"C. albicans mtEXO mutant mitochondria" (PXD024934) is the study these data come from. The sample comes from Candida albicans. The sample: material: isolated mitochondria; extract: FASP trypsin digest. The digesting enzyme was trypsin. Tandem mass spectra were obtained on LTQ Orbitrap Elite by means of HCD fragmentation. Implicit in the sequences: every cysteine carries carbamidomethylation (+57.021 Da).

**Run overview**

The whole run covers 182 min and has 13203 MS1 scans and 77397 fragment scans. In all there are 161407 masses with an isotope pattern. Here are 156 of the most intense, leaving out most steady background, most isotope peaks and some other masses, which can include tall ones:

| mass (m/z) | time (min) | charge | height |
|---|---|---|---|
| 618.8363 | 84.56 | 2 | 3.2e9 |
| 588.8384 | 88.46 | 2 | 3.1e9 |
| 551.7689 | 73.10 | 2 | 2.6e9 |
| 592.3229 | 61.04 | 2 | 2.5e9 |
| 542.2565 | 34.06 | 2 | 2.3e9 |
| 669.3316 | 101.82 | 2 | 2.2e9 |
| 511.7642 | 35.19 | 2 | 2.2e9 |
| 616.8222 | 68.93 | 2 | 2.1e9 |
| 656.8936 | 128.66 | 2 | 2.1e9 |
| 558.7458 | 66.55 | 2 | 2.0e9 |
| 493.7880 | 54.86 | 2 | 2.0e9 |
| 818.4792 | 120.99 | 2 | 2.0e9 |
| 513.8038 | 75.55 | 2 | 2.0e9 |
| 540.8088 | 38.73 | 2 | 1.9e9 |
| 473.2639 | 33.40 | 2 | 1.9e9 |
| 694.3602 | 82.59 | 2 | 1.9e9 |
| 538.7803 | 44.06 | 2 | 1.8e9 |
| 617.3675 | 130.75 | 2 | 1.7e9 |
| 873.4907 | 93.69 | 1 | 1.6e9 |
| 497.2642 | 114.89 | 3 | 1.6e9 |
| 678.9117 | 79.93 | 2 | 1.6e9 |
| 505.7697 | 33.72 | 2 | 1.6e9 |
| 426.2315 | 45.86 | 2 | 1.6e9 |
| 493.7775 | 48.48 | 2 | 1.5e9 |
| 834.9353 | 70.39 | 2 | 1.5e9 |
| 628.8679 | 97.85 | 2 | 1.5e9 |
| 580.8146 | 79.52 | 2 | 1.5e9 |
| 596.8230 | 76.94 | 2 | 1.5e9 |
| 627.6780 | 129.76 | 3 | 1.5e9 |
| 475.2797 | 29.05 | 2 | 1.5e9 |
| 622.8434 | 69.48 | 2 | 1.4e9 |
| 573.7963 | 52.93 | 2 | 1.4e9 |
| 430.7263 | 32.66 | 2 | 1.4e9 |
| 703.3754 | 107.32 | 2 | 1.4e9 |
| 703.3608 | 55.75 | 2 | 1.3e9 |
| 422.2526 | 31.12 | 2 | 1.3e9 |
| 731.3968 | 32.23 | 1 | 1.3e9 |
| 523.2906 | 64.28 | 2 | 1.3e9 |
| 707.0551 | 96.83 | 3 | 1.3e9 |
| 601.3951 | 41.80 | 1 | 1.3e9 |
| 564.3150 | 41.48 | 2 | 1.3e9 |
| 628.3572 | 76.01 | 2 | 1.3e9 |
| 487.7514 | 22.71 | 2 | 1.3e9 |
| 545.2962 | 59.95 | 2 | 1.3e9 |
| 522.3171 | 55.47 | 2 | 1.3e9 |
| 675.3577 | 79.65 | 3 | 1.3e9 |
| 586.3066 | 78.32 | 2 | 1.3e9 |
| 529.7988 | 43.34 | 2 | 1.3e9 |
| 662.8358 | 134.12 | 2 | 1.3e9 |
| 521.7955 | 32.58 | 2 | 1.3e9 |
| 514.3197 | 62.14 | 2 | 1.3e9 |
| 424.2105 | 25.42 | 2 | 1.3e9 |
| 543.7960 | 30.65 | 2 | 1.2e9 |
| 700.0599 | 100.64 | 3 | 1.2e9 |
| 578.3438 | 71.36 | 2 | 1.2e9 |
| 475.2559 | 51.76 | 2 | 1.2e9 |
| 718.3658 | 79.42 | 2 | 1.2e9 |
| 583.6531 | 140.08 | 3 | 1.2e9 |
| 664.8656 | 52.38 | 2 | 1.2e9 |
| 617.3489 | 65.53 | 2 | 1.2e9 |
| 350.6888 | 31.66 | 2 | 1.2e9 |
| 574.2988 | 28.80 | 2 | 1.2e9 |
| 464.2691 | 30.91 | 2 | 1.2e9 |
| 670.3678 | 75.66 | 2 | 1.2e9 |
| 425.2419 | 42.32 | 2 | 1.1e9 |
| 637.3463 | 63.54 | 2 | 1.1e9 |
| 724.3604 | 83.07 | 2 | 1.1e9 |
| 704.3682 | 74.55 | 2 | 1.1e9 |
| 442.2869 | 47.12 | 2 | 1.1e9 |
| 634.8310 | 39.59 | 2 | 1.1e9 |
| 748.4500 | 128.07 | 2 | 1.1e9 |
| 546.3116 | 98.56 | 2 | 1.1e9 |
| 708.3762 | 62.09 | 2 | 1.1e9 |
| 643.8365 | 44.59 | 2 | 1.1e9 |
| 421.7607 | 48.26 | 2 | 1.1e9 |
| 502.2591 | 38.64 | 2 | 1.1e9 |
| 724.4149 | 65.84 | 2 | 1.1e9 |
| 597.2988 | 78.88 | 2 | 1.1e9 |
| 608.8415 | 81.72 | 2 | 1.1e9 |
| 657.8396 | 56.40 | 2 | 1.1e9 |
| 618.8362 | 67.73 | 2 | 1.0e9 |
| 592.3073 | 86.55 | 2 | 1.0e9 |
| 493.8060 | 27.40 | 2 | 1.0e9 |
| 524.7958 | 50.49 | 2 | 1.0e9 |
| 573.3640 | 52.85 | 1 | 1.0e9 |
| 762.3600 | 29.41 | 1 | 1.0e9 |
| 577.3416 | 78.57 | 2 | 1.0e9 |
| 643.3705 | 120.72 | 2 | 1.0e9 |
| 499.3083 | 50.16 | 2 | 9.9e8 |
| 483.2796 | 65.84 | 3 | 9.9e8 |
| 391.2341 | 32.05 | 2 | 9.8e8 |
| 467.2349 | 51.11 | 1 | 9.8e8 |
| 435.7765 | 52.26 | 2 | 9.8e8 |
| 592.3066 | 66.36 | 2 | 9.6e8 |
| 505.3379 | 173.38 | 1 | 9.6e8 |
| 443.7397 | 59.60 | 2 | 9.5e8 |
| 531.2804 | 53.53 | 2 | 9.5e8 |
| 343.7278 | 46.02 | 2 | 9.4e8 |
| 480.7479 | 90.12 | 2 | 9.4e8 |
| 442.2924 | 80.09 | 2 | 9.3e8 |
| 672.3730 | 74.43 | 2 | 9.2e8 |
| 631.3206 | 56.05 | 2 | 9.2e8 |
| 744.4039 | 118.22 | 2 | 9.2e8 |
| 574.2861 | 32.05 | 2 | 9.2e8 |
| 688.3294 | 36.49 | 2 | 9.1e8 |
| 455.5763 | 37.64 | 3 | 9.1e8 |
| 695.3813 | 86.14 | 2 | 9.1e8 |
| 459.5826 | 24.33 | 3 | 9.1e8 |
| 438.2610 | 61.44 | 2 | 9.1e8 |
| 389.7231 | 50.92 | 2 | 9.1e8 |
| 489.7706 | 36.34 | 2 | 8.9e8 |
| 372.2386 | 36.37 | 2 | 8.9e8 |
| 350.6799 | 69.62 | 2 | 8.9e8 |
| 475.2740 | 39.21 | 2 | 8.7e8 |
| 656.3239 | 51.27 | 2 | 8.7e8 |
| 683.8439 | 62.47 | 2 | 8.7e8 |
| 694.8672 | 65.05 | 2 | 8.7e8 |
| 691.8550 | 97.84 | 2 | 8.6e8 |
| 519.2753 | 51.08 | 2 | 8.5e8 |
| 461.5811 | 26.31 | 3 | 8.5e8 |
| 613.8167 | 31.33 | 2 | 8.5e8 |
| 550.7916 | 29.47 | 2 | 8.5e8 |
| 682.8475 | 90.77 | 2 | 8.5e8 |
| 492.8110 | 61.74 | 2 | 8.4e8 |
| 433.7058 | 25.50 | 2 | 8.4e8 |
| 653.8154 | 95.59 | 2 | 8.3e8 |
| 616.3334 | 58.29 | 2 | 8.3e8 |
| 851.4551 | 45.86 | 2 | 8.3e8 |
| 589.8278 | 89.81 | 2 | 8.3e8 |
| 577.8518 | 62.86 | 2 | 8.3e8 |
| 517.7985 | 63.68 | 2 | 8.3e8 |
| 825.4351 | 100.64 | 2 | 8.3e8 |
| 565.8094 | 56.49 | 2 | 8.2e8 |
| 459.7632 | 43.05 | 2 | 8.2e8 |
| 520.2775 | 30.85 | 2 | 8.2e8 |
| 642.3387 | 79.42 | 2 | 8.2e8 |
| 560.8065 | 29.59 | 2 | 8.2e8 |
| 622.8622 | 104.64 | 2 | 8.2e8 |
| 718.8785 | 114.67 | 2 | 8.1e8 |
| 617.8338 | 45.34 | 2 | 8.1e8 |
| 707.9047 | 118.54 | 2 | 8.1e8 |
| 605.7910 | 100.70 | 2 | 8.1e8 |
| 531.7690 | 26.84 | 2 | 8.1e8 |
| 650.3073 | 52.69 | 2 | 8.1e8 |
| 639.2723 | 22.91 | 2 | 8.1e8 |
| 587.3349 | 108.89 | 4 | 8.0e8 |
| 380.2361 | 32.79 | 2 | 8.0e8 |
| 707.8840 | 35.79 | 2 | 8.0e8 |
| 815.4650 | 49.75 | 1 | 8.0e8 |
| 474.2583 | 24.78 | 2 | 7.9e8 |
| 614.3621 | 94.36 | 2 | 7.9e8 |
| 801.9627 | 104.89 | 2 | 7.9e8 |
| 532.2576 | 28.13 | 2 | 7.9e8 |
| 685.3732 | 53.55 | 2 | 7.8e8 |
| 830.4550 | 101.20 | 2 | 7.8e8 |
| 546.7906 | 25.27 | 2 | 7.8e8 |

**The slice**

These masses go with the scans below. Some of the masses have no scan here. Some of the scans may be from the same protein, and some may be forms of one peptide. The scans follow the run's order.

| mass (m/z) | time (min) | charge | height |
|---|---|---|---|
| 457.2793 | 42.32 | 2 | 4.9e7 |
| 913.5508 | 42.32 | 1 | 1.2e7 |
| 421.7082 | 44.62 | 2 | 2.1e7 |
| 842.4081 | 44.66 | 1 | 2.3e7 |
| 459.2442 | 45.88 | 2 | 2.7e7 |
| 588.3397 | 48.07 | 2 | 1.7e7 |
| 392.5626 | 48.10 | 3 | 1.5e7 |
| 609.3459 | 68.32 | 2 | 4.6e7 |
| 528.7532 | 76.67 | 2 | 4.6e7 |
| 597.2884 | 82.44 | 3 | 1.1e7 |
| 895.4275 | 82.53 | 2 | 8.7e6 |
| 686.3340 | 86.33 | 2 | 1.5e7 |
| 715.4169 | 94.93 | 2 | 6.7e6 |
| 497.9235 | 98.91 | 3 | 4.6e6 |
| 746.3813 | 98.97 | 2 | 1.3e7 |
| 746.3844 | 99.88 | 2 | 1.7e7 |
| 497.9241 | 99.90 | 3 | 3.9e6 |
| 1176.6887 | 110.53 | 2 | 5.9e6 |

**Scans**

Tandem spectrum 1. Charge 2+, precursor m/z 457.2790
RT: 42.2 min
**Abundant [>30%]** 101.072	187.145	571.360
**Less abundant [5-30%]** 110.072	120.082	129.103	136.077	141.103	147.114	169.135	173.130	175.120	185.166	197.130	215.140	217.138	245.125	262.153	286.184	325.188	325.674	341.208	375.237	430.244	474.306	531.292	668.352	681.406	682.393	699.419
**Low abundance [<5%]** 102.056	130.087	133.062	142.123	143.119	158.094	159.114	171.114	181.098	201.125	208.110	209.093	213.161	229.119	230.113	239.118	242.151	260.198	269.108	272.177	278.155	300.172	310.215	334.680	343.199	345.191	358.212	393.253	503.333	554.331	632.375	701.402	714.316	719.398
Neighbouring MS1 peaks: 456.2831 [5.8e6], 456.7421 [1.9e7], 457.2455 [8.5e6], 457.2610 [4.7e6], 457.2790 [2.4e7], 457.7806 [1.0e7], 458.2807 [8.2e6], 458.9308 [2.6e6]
Peptide: TLQPVISR
Match confidence: 0.99
From: Acylglycerol lipase (CAALFM_C109980CA, A0A1D8PEQ8)
Peak assignments: 175.120 = y1 +R | 262.153 = y2 +S | 375.237 = y3 +I | 474.306 = y4 +V | 571.360 = y5 +P | 286.184 = y5^2 | 699.419 = y6 +Q | 215.140 = b2 +TL | 343.199 = b3 +Q | 158.094 = y1-17 | 245.125 = y2-17 | 358.212 = y3-17 | 554.331 = y5-17 | 681.406 = y6-18 | 682.393 = y6-17 | 341.208 = y6-18^2 | 197.130 = b2-18 | 325.188 = b3-18 | 187.145 = a2 | 173.130 = int. IS-28 | 185.166 = int. VI-28 | 201.125 = int. IS | 213.161 = int. VI | 242.151 = int. LQ | 310.215 = int. PVI | 101.072 = imm. Q

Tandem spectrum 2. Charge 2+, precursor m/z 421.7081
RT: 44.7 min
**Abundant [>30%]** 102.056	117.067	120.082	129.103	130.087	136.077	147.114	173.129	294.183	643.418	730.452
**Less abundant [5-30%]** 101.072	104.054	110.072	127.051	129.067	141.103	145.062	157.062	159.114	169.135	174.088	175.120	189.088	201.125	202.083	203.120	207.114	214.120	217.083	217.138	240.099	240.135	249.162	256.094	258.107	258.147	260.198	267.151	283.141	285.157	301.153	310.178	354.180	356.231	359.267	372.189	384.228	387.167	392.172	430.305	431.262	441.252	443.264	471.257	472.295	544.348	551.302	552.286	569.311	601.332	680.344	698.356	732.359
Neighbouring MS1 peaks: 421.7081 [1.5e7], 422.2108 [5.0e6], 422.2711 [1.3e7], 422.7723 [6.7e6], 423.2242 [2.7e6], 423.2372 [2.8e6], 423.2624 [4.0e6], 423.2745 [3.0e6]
Peptide: GSEQFFK
Match confidence: 0.99
From: Acylglycerol lipase (CAALFM_C109980CA, A0A1D8PEQ8)
Peak assignments: 147.114 = y1 +K | 294.183 = y2 +F | 441.252 = y3 +F | 569.311 = y4 +Q | 285.157 = y4^2 | 698.356 = y5 +E | 145.062 = b2 +GS | 129.103 = y1-18 | 130.087 = y1-17 | 551.302 = y4-18 | 552.286 = y4-17 | 680.344 = y5-18 | 127.051 = b2-18 | 256.094 = b3-18 | 117.067 = a2 | 101.072 = imm. Q | 102.056 = imm. E | 120.082 = imm. F
Apparently also in the isolation window: LSGGVAVIK/2 at m/z 422.27, with 201.125 = b2 | 258.147 = b3 | 260.198 = y2 | 359.267 = y3 | 430.305 = y4 | 643.418 = y7 | 730.452 = y8

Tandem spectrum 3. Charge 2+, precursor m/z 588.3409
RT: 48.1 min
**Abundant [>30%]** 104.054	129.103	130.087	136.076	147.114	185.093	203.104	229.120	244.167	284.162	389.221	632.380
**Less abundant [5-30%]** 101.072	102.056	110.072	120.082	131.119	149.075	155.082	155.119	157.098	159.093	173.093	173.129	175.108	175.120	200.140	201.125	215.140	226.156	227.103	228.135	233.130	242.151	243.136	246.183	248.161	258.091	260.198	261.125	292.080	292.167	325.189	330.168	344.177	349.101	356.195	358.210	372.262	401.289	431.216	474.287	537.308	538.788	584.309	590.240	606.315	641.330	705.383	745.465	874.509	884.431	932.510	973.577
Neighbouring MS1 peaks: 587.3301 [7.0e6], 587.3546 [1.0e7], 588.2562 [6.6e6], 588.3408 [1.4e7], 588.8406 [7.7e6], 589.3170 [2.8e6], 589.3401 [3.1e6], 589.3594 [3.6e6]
Peptide: TTVEIPYKPK
Match confidence: 0.99
From: Acylglycerol lipase (CAALFM_C109980CA, A0A1D8PEQ8)
Peak assignments: 147.114 = y1 +K | 244.167 = y2 +P | 372.262 = y3 +K | 632.380 = y5 +PY | 745.465 = y6 +I | 874.509 = y7 +E | 973.577 = y8 +V | 203.104 = b2 +TT | 431.216 = b4 +VE | 932.510 = b8 | 129.103 = y1-18 | 130.087 = y1-17 | 226.156 = y2-18 | 185.093 = b2-18 | 284.162 = b3-18 | 175.108 = a2 | 330.168 = int. TVE | 389.221 = int. PYK | 102.056 = imm. E | 136.076 = imm. Y
Apparently also in the isolation window: MCGWGPENPK/2 at m/z 588.26, with 292.080 = b2 | 349.101 = b3 | 358.210 = y3 | 584.309 = y5 | 641.330 = y6 | 884.431 = y8

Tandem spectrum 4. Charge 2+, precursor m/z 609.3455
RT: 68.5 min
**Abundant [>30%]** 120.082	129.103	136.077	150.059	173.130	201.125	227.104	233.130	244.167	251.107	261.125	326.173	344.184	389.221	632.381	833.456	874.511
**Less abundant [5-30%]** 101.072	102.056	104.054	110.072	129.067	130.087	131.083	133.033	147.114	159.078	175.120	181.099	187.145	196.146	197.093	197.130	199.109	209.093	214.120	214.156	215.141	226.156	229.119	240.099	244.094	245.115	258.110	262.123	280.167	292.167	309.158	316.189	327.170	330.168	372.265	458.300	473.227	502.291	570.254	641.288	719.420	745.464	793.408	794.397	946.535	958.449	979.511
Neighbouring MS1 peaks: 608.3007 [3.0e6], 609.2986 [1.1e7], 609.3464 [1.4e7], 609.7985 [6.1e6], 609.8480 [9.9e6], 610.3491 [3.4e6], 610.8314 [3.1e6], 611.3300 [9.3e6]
Against scan 3, this peptide measures about 42.01 Da heavier. Shared peaks include scan 3's y1, y2, y3, y5, y6 and y7. Moved by the same mass: that scan's b2 to 245.115, b4 to 473.227.
Peptide: (ac)-TTVEIPYKPK
Match confidence: 0.99
From: Acylglycerol lipase (CAALFM_C109980CA, A0A1D8PEQ8)
Peak assignments: 147.114 = y1 +K | 244.167 = y2 +P | 372.265 = y3 +K | 632.381 = y5 +PY | 745.464 = y6 +I | 874.511 = y7 +E | 245.115 = b2 +(ac)-TT | 344.184 = b3 +V | 473.227 = b4 +E | 129.103 = y1-18 | 130.087 = y1-17 | 226.156 = y2-18 | 227.104 = b2-18 | 326.173 = b3-18 | 316.189 = a3 | 330.168 = int. TVE | 389.221 = int. PYK | 102.056 = imm. E | 136.077 = imm. Y

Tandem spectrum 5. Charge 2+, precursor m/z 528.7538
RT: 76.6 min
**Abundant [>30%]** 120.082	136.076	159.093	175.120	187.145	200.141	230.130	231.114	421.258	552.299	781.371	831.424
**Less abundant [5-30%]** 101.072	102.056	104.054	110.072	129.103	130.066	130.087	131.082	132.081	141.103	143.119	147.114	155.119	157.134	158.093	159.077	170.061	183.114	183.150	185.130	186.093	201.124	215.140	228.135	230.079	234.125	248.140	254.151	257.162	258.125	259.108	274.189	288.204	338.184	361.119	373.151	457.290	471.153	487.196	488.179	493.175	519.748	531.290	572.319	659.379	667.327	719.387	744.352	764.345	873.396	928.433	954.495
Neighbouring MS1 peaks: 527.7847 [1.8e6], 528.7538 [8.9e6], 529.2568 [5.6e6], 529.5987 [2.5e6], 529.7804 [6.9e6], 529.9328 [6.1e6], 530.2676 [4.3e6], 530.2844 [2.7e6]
Peptide: QFNDMFVR
Match confidence: 0.99
From: Acylglycerol lipase (CAALFM_C109980CA, A0A1D8PEQ8)
Peak assignments: 175.120 = y1 +R | 274.189 = y2 +V | 421.258 = y3 +F | 552.299 = y4 +M | 667.327 = y5 +D | 781.371 = y6 +N | 928.433 = y7 +F | 158.093 = y1-17 | 257.162 = y2-17 | 764.345 = y6-17 | 258.125 = b2-18 | 259.108 = b2-17 | 373.151 = b3-17 | 487.196 = b4-18 | 488.179 = b4-17 | 101.072 = a1 | 248.140 = a2 | 519.748 = p-18^2 | 361.119 = int. NDM | 104.054 = imm. M | 120.082 = imm. F

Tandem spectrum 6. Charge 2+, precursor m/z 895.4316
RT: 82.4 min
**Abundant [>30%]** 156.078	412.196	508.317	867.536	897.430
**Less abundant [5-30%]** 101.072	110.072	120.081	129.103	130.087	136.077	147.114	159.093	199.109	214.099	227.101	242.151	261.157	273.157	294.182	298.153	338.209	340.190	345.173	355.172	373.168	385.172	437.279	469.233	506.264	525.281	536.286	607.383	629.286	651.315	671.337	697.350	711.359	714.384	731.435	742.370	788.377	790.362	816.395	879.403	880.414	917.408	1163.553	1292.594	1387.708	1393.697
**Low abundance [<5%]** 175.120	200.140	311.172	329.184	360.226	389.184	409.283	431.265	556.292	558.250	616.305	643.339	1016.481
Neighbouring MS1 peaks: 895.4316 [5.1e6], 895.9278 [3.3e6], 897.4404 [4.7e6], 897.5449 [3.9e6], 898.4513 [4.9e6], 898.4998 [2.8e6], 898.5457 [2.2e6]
Peptide: GTPEIEFVEHN(deam)GANFK
Match confidence: 0.98
From: Acylglycerol lipase (CAALFM_C109980CA, A0A1D8PEQ8)
Peak assignments: 147.114 = y1 +K | 294.182 = y2 +F | 536.286 = y5 +GAN | 651.315 = y6 +N(deam) | 788.377 = y7 +H | 917.408 = y8 +E | 1016.481 = y9 +V | 1163.553 = y10 +F | 1292.594 = y11 +E | 816.395 = y14^2 +PEI | 385.172 = b4 | 129.103 = y1-18 | 130.087 = y1-17 | 110.072 = imm. H | 120.081 = imm. F

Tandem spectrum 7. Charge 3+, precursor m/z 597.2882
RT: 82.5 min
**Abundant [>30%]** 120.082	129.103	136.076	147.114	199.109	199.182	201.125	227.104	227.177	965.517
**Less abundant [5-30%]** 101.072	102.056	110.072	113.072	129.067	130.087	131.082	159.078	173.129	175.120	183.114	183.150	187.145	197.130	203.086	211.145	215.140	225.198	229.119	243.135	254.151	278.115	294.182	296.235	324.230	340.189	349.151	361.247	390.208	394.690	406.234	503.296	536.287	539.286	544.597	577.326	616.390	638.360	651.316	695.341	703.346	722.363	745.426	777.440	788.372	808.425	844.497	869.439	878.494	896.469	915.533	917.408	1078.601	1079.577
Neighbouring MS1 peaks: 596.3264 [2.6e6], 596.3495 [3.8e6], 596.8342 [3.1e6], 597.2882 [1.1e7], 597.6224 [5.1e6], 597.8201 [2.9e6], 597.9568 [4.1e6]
Same neutral mass as scan 6, at another charge and at about the same time. The peaks in common include that scan's y1, y2, y5, y6, y7 and y8.
Peptide: GTPEIEFVEHN(deam)GANFK
Match confidence: 0.98
From: Acylglycerol lipase (CAALFM_C109980CA, A0A1D8PEQ8)
Peak assignments: 147.114 = y1 +K | 294.182 = y2 +F | 536.287 = y5 +GAN | 651.316 = y6 +N(deam) | 788.372 = y7 +H | 394.690 = y7^2 | 917.408 = y8 +E | 703.346 = y12^2 | 544.597 = y14^3 +PE | 159.078 = b2 +GT | 129.103 = y1-18 | 130.087 = y1-17 | 131.082 = a2 | 340.189 = int. PEI | 102.056 = imm. E | 110.072 = imm. H | 120.082 = imm. F

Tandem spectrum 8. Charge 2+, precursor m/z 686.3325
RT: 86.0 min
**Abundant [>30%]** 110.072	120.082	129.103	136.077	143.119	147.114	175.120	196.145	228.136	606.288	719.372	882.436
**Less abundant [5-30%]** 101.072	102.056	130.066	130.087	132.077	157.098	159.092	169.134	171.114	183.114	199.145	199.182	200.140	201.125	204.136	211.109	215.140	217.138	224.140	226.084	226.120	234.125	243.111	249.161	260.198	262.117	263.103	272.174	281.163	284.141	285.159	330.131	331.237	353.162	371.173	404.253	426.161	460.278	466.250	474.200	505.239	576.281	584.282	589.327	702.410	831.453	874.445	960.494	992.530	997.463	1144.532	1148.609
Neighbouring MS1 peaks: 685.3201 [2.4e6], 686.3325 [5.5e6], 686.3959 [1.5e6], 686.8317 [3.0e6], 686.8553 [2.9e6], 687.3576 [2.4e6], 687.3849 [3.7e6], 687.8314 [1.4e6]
Peptide: LNFDYITSNER
Match confidence: 0.99
From: Acylglycerol lipase (CAALFM_C109980CA, A0A1D8PEQ8)
Peak assignments: 175.120 = y1 +R | 505.239 = y4 +SNE | 606.288 = y5 +T | 719.372 = y6 +I | 882.436 = y7 +Y | 997.463 = y8 +D | 1144.532 = y9 +F | 228.136 = b2 +LN | 211.109 = b2-17 | 200.140 = a2 | 102.056 = imm. E | 120.082 = imm. F | 136.077 = imm. Y
Apparently also in the isolation window: GLNQEEIEEALK/2 at m/z 686.86, with 147.114 = y1 | 171.114 = b2 | 260.198 = y2 | 285.159 = b3 | 331.237 = y3 | 460.278 = y4 | 702.410 = y6 | 831.453 = y7 | 960.494 = y8

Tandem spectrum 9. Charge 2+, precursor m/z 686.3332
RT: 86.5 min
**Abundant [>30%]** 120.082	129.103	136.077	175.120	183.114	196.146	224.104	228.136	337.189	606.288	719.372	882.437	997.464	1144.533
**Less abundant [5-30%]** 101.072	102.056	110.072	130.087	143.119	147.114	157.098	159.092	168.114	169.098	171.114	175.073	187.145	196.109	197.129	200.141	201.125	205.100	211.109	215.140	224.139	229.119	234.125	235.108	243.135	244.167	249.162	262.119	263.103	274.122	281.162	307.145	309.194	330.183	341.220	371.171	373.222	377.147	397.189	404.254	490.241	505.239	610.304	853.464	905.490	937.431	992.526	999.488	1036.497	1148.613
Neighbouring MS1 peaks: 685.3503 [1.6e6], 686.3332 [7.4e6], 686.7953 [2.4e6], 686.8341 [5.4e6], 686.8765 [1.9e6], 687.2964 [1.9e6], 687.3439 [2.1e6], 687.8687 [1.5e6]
Same precursor as scan 8. Shared peaks include scan 8's b2, y1, y4, y5, y6, y7, y8 and y9.
Peptide: LNFDYITSNER
Match confidence: 0.99
From: Acylglycerol lipase (CAALFM_C109980CA, A0A1D8PEQ8)
Peak assignments: 175.120 = y1 +R | 505.239 = y4 +SNE | 606.288 = y5 +T | 719.372 = y6 +I | 882.437 = y7 +Y | 997.464 = y8 +D | 1144.533 = y9 +F | 228.136 = b2 +LN | 211.109 = b2-17 | 937.431 = b8-17 | 200.141 = a2 | 187.145 = int. IT-28 | 197.129 = int. IT-18 | 215.140 = int. IT | 234.125 = int. NF-28 | 235.108 = int. FD-28 | 262.119 = int. NF | 263.103 = int. FD | 377.147 = int. NFD | 102.056 = imm. E | 120.082 = imm. F | 136.077 = imm. Y

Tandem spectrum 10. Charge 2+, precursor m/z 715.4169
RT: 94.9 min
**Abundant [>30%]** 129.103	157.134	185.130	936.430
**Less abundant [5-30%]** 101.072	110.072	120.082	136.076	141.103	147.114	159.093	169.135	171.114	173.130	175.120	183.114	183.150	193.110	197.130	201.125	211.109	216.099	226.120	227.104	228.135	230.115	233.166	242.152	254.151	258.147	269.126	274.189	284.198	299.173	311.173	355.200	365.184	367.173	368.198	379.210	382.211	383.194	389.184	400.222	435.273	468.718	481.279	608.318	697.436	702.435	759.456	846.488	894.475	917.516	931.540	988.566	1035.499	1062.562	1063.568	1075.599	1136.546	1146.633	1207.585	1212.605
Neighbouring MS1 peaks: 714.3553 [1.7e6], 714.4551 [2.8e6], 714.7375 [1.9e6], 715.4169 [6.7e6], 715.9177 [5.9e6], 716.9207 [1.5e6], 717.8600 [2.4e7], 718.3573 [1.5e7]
Peptide: AIVASGPLIQLHPN
Match confidence: 0.99
From: Acylglycerol lipase (CAALFM_C109980CA, A0A1D8PEQ8)
Peak assignments: 230.115 = y2 +PN | 367.173 = y3 +H | 608.318 = y5 +QL | 931.540 = y8 +PLI | 988.566 = y9 +G | 1075.599 = y10 +S | 1146.633 = y11 +A | 185.130 = b2 +AI | 284.198 = b3 +V | 481.279 = b6-18 | 157.134 = a2 | 216.099 = int. ASG | 258.147 = int. VAS | 355.200 = int. SGPL | 379.210 = int. QLH | 702.435 = int. PLIQLH | 101.072 = imm. Q | 110.072 = imm. H

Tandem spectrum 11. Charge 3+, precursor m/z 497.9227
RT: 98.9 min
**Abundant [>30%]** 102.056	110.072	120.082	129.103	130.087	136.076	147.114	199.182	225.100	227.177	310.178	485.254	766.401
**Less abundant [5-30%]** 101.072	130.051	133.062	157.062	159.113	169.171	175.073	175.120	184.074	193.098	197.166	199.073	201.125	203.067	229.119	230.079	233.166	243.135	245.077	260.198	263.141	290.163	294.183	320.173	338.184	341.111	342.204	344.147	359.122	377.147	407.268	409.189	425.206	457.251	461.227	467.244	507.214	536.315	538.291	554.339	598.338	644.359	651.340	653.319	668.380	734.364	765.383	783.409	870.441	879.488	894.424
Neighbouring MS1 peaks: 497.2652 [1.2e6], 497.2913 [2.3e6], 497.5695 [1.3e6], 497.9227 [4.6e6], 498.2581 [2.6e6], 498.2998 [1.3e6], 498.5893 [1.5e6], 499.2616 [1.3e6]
Peptide: HSLFIENDELFK
Match confidence: 0.99
From: Acylglycerol lipase (CAALFM_C109980CA, A0A1D8PEQ8)
Peak assignments: 147.114 = y1 +K | 294.183 = y2 +F | 407.268 = y3 +L | 536.315 = y4 +E | 651.340 = y5 +D | 765.383 = y6 +N | 894.424 = y7 +E | 225.100 = b2 +HS | 338.184 = b3 +L | 485.254 = b4 +F | 598.338 = b5 +I | 129.103 = y1-18 | 130.087 = y1-17 | 320.173 = b3-18 | 467.244 = b4-18 | 341.111 = int. END-18 | 359.122 = int. END | 102.056 = imm. E | 110.072 = imm. H | 120.082 = imm. F
Apparently also in the isolation window: LLLDIDYK/2 at m/z 496.79, with 227.177 = b2 | 310.178 = y2 | 425.206 = y3 | 538.291 = y4 | 653.319 = y5 | 766.401 = y6 | 879.488 = y7

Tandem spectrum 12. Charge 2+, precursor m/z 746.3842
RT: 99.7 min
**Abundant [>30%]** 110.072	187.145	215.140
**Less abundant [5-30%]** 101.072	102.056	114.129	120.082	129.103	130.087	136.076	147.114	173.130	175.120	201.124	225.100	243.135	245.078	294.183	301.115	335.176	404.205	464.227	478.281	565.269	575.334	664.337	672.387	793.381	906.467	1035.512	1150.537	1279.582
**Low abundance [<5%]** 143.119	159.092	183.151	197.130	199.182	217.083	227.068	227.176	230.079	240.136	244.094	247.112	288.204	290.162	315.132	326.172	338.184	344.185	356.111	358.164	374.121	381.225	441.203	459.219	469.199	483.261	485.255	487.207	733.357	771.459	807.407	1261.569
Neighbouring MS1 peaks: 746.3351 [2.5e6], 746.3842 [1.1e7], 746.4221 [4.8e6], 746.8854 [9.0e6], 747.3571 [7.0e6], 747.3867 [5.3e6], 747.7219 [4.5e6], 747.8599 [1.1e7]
Same neutral mass as scan 11, at another charge. Recurring here: that scan's b2, b3, b4, y1 and y2.
Peptide: HSLFIENDELFK
Match confidence: 0.90
From: Acylglycerol lipase (CAALFM_C109980CA, A0A1D8PEQ8)
Peak assignments: 147.114 = y1 +K | 294.183 = y2 +F | 225.100 = b2 +HS | 338.184 = b3 +L | 485.255 = b4 +F | 129.103 = y1-18 | 130.087 = y1-17 | 102.056 = imm. E | 110.072 = imm. H | 120.082 = imm. F
Apparently also in the isolation window: TLEDELEVTEGMK/2 at m/z 747.36, with 215.140 = b2 | 335.176 = y3 | 344.185 = b3 | 565.269 = y5 | 664.337 = y6 | 793.381 = y7 | 906.467 = y8 | 1035.512 = y9 | 1150.537 = y10 | 1279.582 = y11

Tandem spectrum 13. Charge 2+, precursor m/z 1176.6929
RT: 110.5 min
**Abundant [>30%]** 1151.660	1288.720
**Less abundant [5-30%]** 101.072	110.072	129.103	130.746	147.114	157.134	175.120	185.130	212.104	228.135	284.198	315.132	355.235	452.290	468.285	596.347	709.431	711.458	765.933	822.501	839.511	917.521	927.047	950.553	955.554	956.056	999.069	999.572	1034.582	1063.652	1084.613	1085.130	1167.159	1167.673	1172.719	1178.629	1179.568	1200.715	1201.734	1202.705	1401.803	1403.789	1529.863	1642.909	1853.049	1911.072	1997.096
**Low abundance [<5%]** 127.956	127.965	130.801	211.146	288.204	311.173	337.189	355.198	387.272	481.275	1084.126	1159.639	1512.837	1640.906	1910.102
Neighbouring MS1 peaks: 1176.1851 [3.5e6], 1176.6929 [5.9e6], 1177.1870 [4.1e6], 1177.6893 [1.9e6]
Peptide: AIVASGPLIQLHPNTQPNIVLR at M+1
Match confidence: 0.99
From: Acylglycerol lipase (CAALFM_C109980CA, A0A1D8PEQ8)
Peak assignments: 175.120 = y1 +R | 288.204 = y2 +L | 387.272 = y3 +V | 711.458 = y6 +PNI | 839.511 = y7 +Q | 1151.660 = y10 +PNT | 1288.720 = y11 +H | 1401.803 = y12 +L | 1529.863 = y13 +Q | 1853.049 = y16 +PLI | 927.047 = y16^2 | 1910.102 = y17 +G | 955.554 = y17^2 | 1997.096 = y18 +S | 999.069 = y18^2 | 1034.582 = y19^2 +A | 1084.126 = y20^2 +V | 185.130 = b2 +AI | 284.198 = b3 +V | 355.235 = b4 +A | 596.347 = b7 +SGP | 709.431 = b8 +L | 822.501 = b9 +I | 950.553 = b10 +Q | 1063.652 = b11 +L | 1200.715 = b12 +H | 1512.837 = b15 +PNT | 1640.906 = b16 +Q | 481.275 = b6-18 | 157.134 = a2 | 1172.719 = a12 | 1167.159 = p-18^2 | 1167.673 = p-17^2 | 211.146 = int. PL | 212.104 = int. PN | 228.135 = int. NI | 355.198 = int. SGPL | 452.290 = int. PLIQ | 101.072 = imm. Q | 110.072 = imm. H | 956.056 = y17^2 iso1 | 999.572 = y18^2 iso1

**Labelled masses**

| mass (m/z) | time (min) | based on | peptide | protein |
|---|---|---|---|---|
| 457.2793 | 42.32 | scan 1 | TLQPVISR | Acylglycerol lipase (A0A1D8PEQ8) |
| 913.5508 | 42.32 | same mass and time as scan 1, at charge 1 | TLQPVISR | Acylglycerol lipase (A0A1D8PEQ8) |
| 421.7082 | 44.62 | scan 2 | GSEQFFK | Acylglycerol lipase (A0A1D8PEQ8) |
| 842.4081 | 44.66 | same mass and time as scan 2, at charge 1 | GSEQFFK | Acylglycerol lipase (A0A1D8PEQ8) |
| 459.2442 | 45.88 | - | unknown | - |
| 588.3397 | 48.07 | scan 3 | TTVEIPYKPK | Acylglycerol lipase (A0A1D8PEQ8) |
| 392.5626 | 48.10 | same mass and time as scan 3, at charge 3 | TTVEIPYKPK | Acylglycerol lipase (A0A1D8PEQ8) |
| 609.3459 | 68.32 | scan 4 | (ac)-TTVEIPYKPK | Acylglycerol lipase (A0A1D8PEQ8) |
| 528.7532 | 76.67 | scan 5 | QFNDMFVR | Acylglycerol lipase (A0A1D8PEQ8) |
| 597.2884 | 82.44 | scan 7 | GTPEIEFVEHN(deam)GANFK | Acylglycerol lipase (A0A1D8PEQ8) |
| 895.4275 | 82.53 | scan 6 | GTPEIEFVEHN(deam)GANFK | Acylglycerol lipase (A0A1D8PEQ8) |
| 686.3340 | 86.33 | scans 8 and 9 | LNFDYITSNER | Acylglycerol lipase (A0A1D8PEQ8) |
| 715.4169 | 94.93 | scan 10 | AIVASGPLIQLHPN | Acylglycerol lipase (A0A1D8PEQ8) |
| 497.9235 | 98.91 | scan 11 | HSLFIENDELFK | Acylglycerol lipase (A0A1D8PEQ8) |
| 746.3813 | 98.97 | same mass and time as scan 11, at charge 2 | HSLFIENDELFK | Acylglycerol lipase (A0A1D8PEQ8) |
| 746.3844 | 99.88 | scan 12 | HSLFIENDELFK | Acylglycerol lipase (A0A1D8PEQ8) |
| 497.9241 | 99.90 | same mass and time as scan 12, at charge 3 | HSLFIENDELFK | Acylglycerol lipase (A0A1D8PEQ8) |
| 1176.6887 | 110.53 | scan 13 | AIVASGPLIQLHPNTQPNIVLR at M+1 | Acylglycerol lipase (A0A1D8PEQ8) |

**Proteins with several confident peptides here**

- Scans 1, 2, 3, 4, 5, 6, 7, 8, 9, 10, 11, 12 and 13: 9 peptides of Acylglycerol lipase (CAALFM_C109980CA, A0A1D8PEQ8). These scans cover residues 2-27, 146-175, 186-196, 214-221, 255-261 and 280-291 of its 304 residues.